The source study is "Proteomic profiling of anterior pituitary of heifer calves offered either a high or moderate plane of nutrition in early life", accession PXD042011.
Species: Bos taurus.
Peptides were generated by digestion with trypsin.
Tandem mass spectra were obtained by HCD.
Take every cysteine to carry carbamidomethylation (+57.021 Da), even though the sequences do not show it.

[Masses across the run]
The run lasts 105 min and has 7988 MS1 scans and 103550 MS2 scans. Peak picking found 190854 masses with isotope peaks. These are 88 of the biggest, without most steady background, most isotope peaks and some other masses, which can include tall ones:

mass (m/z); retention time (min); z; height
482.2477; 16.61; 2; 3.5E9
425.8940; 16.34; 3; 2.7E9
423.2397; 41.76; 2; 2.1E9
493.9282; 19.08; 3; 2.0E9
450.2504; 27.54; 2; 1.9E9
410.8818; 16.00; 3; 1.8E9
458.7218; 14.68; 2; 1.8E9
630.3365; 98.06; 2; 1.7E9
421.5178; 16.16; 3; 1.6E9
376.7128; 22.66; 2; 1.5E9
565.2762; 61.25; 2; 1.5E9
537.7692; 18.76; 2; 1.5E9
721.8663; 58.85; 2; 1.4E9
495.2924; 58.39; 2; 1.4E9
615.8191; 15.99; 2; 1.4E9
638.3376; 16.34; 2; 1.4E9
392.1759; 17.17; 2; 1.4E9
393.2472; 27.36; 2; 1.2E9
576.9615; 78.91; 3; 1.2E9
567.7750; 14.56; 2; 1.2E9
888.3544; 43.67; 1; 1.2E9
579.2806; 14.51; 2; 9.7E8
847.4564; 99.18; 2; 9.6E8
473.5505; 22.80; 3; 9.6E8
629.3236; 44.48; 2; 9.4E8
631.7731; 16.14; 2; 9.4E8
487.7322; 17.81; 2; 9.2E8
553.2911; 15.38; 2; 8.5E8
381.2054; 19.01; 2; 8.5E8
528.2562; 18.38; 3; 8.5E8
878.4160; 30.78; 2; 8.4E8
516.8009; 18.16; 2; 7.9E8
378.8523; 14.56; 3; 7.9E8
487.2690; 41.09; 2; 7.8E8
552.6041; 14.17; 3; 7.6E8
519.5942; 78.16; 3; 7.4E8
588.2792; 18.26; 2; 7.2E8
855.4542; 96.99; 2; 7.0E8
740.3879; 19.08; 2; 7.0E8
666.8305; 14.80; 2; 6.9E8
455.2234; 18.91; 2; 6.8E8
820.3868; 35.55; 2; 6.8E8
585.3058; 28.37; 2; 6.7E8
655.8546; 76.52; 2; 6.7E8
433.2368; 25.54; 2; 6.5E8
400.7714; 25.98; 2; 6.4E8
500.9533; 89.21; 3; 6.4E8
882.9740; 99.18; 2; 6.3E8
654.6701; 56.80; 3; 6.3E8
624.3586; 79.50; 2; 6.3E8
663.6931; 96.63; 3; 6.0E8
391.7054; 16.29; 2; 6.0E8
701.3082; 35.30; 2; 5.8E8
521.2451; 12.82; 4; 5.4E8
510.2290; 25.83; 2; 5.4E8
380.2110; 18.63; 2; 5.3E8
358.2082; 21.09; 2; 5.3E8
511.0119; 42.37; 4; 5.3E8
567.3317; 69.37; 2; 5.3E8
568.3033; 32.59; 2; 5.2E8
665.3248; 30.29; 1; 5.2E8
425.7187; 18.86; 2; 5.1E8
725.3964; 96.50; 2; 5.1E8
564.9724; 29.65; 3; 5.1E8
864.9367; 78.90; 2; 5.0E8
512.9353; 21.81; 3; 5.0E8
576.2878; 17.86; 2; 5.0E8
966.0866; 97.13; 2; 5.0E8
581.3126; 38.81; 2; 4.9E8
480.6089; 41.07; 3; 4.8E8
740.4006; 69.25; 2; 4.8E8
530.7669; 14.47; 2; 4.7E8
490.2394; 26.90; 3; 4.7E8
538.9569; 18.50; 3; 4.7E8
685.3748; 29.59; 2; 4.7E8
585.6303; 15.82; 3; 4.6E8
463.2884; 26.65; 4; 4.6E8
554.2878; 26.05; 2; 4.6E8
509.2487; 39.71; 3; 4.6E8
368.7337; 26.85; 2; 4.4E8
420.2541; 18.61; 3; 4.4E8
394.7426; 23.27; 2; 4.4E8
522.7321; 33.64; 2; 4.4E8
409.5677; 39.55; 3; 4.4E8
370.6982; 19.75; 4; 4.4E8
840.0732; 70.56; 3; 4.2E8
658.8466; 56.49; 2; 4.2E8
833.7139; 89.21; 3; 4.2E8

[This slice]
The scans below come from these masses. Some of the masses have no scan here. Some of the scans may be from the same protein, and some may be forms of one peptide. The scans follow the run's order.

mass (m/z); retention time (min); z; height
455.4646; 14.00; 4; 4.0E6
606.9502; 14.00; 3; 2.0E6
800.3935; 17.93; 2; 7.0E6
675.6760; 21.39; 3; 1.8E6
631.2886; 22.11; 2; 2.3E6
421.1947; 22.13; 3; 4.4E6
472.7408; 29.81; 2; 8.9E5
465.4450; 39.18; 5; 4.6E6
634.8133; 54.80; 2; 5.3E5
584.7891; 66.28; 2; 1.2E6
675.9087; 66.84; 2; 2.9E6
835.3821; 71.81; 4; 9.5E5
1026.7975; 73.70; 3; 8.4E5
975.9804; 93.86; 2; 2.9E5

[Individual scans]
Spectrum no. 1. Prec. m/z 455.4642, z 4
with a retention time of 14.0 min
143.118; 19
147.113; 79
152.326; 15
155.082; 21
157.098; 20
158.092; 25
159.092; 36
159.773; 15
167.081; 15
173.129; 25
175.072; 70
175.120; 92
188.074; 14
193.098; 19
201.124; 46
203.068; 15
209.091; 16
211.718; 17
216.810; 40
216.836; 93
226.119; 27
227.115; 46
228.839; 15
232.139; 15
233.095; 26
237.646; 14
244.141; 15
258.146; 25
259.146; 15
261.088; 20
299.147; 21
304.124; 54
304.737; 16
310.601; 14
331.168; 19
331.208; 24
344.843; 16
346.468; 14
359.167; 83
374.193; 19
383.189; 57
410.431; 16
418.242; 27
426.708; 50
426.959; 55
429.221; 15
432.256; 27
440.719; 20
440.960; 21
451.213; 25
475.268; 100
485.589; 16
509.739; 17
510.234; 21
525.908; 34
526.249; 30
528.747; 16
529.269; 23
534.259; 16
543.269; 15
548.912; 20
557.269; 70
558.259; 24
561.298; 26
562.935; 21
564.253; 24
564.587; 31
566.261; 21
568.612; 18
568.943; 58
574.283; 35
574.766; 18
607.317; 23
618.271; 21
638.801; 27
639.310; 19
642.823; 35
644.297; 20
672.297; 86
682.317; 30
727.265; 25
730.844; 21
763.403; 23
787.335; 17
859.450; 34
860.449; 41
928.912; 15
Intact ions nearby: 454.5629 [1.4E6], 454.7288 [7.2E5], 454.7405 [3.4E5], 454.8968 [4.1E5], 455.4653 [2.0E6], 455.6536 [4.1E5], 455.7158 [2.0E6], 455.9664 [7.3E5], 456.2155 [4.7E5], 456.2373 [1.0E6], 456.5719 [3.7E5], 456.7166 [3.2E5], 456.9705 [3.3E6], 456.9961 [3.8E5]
Annotated peaks:
672.297  b6
359.167  b3
147.113  y1
175.072  a2
383.189  y8(3+)
426.959  y13(4+) M+1
426.708  y13(4+)
159.092  imm. W
574.283  y8(2+)
682.317  y10(2+)
432.256  y3
638.801  y9(2+)
561.298  y4
451.213  parent-17(4+)
258.146  y2-18
558.259  b13(3+)
730.844  y11(2+)
644.297  a6
331.168  a3
374.193  y5(2+)
568.612  y13(3+)
787.335  b7
344.843  y7(3+)
203.068  b2
Assignment: DSRPSEDREWEREK
Probability correct: 99%
Protein: Eukaryotic translation initiation factor 3 subunit A (EIF3A, A0AAA9S6A7)

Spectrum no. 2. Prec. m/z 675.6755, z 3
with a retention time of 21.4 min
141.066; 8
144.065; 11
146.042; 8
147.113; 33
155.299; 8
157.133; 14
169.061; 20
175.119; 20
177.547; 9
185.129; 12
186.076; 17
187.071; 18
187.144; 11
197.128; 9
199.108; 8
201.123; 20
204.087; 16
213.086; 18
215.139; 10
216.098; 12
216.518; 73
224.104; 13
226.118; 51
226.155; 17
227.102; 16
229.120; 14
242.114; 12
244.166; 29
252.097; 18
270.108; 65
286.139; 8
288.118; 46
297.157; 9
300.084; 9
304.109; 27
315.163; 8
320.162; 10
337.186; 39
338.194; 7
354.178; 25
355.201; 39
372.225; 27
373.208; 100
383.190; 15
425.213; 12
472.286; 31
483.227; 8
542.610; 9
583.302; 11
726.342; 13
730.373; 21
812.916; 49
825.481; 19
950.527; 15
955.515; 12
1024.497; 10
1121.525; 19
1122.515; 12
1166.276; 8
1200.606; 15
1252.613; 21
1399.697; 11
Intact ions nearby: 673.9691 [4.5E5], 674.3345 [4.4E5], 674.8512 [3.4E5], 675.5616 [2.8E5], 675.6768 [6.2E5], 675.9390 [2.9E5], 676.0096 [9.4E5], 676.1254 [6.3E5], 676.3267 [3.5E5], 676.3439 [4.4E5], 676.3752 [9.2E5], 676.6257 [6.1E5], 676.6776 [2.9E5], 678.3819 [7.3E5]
Annotated peaks:
373.208  y3
270.108  b3-18
812.916  y15(2+)
288.118  b3
355.201  y3-18
147.113  y1
354.178  internal PQQ
730.373  y6
169.061  b2-18
187.071  b2
383.190  b4-18
1200.606  y11
425.213  internal PQQA
955.515  y8
1399.697  y13
583.302  y5-18
Assignment: EGTLPQQAASSPKEEVPEK
Probability correct: 98%
Protein: MAP7 domain containing 2 (MAP7D2, A0AAA9SFZ5)

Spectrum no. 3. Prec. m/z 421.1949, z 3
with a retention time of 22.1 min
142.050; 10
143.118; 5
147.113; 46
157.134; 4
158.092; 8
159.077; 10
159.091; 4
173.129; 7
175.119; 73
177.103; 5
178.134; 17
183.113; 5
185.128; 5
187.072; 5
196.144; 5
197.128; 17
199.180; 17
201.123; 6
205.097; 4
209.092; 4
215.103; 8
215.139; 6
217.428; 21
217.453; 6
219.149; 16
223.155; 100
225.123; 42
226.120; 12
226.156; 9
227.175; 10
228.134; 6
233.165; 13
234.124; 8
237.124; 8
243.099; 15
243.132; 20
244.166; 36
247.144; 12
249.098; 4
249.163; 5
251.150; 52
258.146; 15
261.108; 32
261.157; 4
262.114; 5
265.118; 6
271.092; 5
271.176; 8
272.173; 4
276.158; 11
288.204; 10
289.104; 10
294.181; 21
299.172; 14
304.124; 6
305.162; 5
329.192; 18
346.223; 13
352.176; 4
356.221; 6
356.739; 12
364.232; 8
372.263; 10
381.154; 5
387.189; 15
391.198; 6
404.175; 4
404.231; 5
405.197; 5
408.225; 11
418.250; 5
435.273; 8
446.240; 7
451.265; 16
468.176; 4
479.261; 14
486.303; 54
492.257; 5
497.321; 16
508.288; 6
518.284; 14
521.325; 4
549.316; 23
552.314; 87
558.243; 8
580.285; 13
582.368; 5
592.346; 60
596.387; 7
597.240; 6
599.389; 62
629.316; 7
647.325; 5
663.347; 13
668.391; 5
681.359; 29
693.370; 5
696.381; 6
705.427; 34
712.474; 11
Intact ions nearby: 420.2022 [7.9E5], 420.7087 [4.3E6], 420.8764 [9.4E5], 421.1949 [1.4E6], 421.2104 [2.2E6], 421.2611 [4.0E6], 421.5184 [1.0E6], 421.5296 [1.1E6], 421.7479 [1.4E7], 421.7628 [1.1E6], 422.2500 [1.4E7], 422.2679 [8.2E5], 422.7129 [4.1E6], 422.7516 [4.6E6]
Annotated peaks:
147.113  y1
387.189  y3-18
258.146  y2-18
518.284  y4
276.158  y2
558.243  b9(2+)
629.316  y5-18
597.240  b5-18
381.154  b3
405.197  y3
647.325  y5
468.176  b4
Assignment: DQHSFELEEK
Probability correct: 90%
Protein: ATL3 protein (ATL3, A5PJD6)
Likely also present: HILANFK [z=2] - b2 251.150, y2 294.181, b3 364.232, y3 408.225, b4 435.273, y4 479.261, b5 549.316, y5 592.346, b6 696.381, y6 705.427

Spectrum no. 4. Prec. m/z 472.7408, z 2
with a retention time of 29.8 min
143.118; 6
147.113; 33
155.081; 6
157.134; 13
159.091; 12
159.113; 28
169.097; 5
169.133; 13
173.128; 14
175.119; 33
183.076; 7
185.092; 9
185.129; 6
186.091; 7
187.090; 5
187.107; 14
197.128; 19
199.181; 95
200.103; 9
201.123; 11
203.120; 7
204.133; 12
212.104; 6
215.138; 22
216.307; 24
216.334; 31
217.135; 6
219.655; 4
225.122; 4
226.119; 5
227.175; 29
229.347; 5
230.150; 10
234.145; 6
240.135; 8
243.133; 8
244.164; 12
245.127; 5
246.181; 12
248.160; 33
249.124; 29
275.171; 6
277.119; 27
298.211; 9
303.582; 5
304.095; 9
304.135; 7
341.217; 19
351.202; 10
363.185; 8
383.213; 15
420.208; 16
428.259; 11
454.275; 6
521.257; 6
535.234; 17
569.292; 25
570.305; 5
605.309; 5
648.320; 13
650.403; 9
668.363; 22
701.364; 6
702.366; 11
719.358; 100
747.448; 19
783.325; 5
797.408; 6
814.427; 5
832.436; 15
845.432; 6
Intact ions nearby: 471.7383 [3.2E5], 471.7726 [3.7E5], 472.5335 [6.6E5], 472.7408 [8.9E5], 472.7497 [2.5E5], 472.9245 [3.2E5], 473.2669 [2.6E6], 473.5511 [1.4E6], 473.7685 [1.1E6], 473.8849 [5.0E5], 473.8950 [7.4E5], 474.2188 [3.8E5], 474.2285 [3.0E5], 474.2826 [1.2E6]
Annotated peaks:
175.119  y1
249.124  a2
277.119  b2
569.292  y4
668.363  y5
383.213  y3
159.091  imm. W
797.408  y6
Assignment: FEVWAHR
Probability correct: 99%
Protein: alpha-mannosidase (MAN2C1, F1MWT0)
Likely also present: IIALDGDTK [z=2] - y1 147.113, b2 227.175, y2 248.160, b3 298.211, y3 363.185, y4 420.208, y5 535.234, y6 648.320, y7 719.358, y8 832.436

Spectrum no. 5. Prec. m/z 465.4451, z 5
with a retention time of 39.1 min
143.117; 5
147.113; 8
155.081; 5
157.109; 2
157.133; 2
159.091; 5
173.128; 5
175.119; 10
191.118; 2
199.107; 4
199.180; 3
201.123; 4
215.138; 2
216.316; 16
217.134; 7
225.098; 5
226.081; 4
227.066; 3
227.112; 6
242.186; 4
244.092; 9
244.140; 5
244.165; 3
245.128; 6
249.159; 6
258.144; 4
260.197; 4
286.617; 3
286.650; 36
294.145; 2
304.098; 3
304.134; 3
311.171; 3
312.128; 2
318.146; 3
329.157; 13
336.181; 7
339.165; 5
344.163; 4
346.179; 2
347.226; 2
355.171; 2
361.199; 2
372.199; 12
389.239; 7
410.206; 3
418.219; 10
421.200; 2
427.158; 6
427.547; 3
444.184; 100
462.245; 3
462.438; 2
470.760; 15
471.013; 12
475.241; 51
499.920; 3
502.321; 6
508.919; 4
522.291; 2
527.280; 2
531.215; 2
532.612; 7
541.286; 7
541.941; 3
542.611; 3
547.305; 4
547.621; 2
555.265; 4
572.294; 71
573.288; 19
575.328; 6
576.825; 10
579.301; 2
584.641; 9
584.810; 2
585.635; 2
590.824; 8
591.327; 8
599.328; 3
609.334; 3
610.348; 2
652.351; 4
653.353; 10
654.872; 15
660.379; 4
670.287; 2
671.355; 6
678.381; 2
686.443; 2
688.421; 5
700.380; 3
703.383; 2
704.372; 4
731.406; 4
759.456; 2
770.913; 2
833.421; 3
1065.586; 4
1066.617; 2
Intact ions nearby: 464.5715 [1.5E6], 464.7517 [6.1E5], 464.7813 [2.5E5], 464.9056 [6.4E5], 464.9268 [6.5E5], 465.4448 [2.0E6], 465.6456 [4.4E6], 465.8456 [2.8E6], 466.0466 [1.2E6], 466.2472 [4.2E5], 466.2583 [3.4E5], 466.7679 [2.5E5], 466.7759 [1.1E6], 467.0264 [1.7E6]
Annotated peaks:
444.184  b4
572.294  y5
475.241  y4
286.650  y5(2+)
329.157  b3
418.219  y3
175.119  y1
584.641  b15(3+)
217.134  internal PF-28
245.128  internal PF
427.158  b4-17
155.081  internal PG
244.140  internal SR
159.091  imm. W
508.919  b13(3+)
344.163  b6(2+)
555.265  y5-17
541.941  b14(3+)
427.547  b11(3+)
312.128  b3-17
531.215  b5
522.291  y9(2+)
670.287  b6-17
157.109  y1-18
361.199  y2
421.200  b8(2+)
Assignment: RGDDSRPGPWRPFVKPGGWR
Probability correct: 99%
Protein: Eukaryotic translation initiation factor 3 subunit A (EIF3A, A0AAA9S6A7)

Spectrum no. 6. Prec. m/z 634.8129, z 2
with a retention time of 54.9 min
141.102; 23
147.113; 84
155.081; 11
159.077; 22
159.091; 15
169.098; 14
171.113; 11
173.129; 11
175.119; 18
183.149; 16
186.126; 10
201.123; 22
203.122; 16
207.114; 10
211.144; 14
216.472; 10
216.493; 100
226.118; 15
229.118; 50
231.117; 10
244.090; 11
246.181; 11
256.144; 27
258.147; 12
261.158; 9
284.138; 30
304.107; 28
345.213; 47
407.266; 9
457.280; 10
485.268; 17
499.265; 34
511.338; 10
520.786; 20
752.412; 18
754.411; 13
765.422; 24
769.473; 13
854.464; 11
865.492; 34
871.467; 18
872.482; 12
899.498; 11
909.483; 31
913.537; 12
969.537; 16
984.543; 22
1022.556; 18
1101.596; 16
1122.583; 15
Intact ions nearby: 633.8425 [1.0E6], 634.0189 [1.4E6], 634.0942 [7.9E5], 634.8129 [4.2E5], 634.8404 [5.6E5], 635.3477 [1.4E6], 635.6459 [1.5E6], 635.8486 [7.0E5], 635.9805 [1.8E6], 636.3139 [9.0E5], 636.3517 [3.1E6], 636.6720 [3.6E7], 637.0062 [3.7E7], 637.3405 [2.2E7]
Annotated peaks:
147.113  y1
865.492  y7
159.077  a2
752.412  y6
246.181  y2
244.090  b3
Assignment: DAGCLYELTVK
Probability correct: 75%
Not ruled out: none of these, 25%
Protein: F-box only protein 2 (FBXO2, Q17QK6), if the peptide is right

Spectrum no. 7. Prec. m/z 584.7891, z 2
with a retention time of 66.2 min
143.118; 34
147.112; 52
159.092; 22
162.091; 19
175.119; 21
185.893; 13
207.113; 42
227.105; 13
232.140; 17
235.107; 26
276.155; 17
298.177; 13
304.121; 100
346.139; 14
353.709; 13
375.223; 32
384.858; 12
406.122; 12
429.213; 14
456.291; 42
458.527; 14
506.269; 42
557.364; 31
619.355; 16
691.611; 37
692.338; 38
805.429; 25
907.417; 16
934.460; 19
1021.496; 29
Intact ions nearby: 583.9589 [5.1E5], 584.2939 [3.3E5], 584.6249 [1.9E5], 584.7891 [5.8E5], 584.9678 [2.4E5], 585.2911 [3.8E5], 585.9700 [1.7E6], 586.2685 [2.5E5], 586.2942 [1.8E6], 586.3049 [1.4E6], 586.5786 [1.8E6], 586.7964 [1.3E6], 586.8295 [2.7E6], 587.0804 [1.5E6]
Annotated peaks:
147.112  y1
506.269  y4
207.113  a2
692.338  y5
375.223  y3
1021.496  y8
235.107  b2
805.429  y6
159.092  imm. W
934.460  y7
276.155  y2
346.139  b3-18
429.213  internal ELW
Assignment: FSELWMVEK
Probability correct: 99%
Protein: RNA helicase (RIGI, A0ABI0NX25)

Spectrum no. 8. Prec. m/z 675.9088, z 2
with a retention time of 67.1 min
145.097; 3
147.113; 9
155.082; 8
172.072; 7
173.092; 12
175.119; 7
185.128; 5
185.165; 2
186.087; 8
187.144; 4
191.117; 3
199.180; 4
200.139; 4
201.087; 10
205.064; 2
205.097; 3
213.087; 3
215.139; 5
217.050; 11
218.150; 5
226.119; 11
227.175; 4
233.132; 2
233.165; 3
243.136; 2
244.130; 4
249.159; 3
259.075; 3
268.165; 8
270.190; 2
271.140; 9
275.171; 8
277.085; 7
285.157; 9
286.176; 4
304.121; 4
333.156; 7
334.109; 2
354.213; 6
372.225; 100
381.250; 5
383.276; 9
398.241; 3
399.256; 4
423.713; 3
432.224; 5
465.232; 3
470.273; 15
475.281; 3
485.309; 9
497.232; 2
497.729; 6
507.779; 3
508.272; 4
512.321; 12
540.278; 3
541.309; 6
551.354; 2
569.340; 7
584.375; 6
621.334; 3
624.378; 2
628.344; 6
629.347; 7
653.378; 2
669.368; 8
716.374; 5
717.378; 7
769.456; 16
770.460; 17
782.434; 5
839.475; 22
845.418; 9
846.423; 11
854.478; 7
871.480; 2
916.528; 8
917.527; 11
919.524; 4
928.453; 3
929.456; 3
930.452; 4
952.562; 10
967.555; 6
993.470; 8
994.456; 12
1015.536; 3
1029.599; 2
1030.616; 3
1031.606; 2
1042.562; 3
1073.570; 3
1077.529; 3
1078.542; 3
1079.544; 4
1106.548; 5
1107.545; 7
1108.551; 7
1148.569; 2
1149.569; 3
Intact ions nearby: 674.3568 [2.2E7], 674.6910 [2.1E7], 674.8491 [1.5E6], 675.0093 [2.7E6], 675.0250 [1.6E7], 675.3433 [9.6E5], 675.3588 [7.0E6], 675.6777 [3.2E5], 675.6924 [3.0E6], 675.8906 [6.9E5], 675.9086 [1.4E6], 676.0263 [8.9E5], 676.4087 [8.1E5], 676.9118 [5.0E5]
Annotated peaks:
839.475  y8
470.273  y4
952.562  y9
268.165  b3-18
669.368  y6
175.119  y1
541.309  y5
381.250  b4-18
185.128  b2
399.256  b4
286.176  b3
551.354  b6-18
Assignment: LATLLGLQAPPTR
Probability correct: 90%
Protein: Eukaryotic translation initiation factor 3 subunit A (EIF3A, A0AAA9S6A7)
Likely also present: RLLEGM[Oxidation]EM[Oxidation]IFGQVIPGAK [z=3] - y1 147.113, y2 218.150, b2 270.190, y3 275.171, y4 372.225, b3 383.276, y5 485.309, b4 512.321, b5 569.340, y6 584.375, b6 716.374, y8 769.456, b7 845.418, y9 916.528

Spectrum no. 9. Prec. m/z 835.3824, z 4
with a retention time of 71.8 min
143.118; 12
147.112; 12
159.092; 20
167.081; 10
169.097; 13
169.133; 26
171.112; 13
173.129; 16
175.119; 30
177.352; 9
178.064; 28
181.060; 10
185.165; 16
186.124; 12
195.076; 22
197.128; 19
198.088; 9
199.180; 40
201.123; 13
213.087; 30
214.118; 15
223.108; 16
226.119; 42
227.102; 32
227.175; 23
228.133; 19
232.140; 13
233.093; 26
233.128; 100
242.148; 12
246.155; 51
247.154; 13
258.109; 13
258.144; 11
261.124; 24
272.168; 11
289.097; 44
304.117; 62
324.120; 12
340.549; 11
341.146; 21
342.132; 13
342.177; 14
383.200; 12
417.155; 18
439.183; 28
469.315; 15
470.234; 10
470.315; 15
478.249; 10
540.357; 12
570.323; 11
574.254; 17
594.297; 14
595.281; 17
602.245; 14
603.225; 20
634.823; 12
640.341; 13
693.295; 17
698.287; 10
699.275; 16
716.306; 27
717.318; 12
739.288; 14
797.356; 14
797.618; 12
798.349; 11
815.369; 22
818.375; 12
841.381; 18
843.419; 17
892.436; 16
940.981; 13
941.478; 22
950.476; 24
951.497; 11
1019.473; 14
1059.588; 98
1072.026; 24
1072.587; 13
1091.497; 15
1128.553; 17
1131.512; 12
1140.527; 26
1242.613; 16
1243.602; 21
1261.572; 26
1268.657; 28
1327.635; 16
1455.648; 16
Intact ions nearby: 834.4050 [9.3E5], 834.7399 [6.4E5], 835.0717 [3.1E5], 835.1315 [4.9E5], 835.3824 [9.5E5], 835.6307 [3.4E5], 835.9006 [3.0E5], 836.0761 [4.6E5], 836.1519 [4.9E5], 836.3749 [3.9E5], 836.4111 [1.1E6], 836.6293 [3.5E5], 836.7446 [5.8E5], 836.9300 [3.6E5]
Annotated peaks:
289.097  b2
716.306  b6
1261.572  y20(2+)
815.369  b7
603.225  b5
159.092  imm. W
841.381  y20(3+)
417.155  b3
595.281  y13(3+)
699.275  b6-17
892.436  y13(2+)
1091.497  y17(2+)
797.356  b7-18
640.341  y5-17
147.112  y1
798.349  b7-17
698.287  b6-18
Assignment: CQQEGLVPQDGPEDERDHWQQFYFLSK at M+2
Probability correct: 90%
Protein: F-box only protein 2 (FBXO2, Q17QK6)

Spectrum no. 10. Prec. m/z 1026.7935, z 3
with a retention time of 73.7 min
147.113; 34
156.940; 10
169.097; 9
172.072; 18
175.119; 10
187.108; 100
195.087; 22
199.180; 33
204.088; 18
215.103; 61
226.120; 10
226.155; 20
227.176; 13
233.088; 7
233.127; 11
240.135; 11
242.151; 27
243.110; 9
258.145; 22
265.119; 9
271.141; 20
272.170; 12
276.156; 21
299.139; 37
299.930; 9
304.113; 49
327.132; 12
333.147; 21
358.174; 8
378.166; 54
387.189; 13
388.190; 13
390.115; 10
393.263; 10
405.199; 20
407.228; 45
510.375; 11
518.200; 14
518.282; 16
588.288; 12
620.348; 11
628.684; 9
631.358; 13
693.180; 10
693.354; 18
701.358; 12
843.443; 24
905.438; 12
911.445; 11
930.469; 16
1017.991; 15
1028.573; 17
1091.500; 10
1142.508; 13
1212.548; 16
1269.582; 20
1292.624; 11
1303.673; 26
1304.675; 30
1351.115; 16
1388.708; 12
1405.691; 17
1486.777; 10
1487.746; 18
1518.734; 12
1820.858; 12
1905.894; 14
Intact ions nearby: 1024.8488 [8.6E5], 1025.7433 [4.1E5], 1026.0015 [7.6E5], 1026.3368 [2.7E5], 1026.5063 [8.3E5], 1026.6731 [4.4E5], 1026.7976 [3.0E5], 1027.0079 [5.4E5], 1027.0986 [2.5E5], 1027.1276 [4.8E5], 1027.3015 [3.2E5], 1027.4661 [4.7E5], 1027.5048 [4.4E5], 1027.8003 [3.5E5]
Annotated peaks:
187.108  a2
215.103  b2
378.166  b3
147.113  y1
1304.675  y11 M+1
1303.673  y11
843.443  y7
258.145  y2-18
276.156  y2
1269.582  y22(2+)
405.199  y3
518.282  y4
930.469  y8
1212.548  y21(2+)
1351.115  y23(2+)
631.358  y5
387.189  y3-18
1820.858  y16
358.174  internal GGDK
Assignment: DVYYNN[Deamidated]MEEVCGGDKPYLSPDILEEK
Probability correct: 75%
Not ruled out: DVYYN[Deamidated]NMEEVCGGDKPYLSPDILEEK, 10%; none of these, 15%
These differ only in where the modification sits.
Protein: ATL3 protein (ATL3, A5PJD6)

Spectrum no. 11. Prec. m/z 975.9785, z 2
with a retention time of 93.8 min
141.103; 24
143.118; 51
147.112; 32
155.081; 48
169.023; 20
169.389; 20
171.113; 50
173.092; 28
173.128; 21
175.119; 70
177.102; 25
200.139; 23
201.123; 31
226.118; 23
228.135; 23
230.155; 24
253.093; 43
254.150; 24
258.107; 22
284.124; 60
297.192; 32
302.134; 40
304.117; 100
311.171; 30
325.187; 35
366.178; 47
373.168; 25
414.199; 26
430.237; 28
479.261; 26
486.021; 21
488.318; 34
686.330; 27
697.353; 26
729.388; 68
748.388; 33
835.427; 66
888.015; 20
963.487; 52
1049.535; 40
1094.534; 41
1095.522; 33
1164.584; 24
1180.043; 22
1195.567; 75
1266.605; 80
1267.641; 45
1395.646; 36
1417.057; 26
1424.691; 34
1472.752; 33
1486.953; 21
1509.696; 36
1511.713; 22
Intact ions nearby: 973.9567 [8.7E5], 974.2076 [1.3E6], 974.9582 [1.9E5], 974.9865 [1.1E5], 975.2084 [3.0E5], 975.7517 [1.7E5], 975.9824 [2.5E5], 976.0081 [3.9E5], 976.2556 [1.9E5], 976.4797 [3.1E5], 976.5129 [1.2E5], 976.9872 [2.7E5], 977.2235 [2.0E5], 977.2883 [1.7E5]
Annotated peaks:
1266.605  y11
1195.567  y10
175.119  y1
835.427  y7
284.124  internal EAT-18
963.487  y8
143.118  a2
171.113  b2
1094.534  y9
302.134  internal EAT
1395.646  y12
1509.696  y13
488.318  y4
748.388  y6
Assignment: GILSANEATMQSMESLLR
Probability correct: 90%
Protein: Phosphodiesterase 4D interacting protein (PDE4DIP, A0A3Q1LKW4)

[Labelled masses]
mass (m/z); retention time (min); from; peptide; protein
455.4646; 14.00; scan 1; DSRPSEDREWEREK; EIF3A
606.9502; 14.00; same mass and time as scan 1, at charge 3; DSRPSEDREWEREK; EIF3A
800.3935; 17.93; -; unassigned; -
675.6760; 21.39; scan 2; EGTLPQQAASSPKEEVPEK; MAP7D2
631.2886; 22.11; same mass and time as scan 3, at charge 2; DQHSFELEEK; ATL3
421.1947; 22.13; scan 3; DQHSFELEEK; ATL3
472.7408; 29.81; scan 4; FEVWAHR; MAN2C1
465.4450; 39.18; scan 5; RGDDSRPGPWRPFVKPGGWR; EIF3A
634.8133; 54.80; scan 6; DAGCLYELTVK (uncertain); FBXO2, if the peptide is right
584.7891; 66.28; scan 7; FSELWMVEK; RIGI
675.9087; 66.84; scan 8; LATLLGLQAPPTR; EIF3A
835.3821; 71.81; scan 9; CQQEGLVPQDGPEDERDHWQQFYFLSK at M+2; FBXO2
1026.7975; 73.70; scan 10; DVYYNN[Deamidated]MEEVCGGDKPYLSPDILEEK (site uncertain); ATL3
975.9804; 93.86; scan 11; GILSANEATMQSMESLLR; PDE4DIP

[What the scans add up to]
- Scans 1, 5 and 8: 3 peptides of Eukaryotic translation initiation factor 3 subunit A (EIF3A, A0AAA9S6A7). These scans cover residues 355-367, 1139-1158 and 1173-1186 of its 1411 residues.
- Scans 3 and 10: 2 peptides of ATL3 protein (ATL3, A5PJD6). These scans cover residues 35-44 and 361-386 of its 541 residues.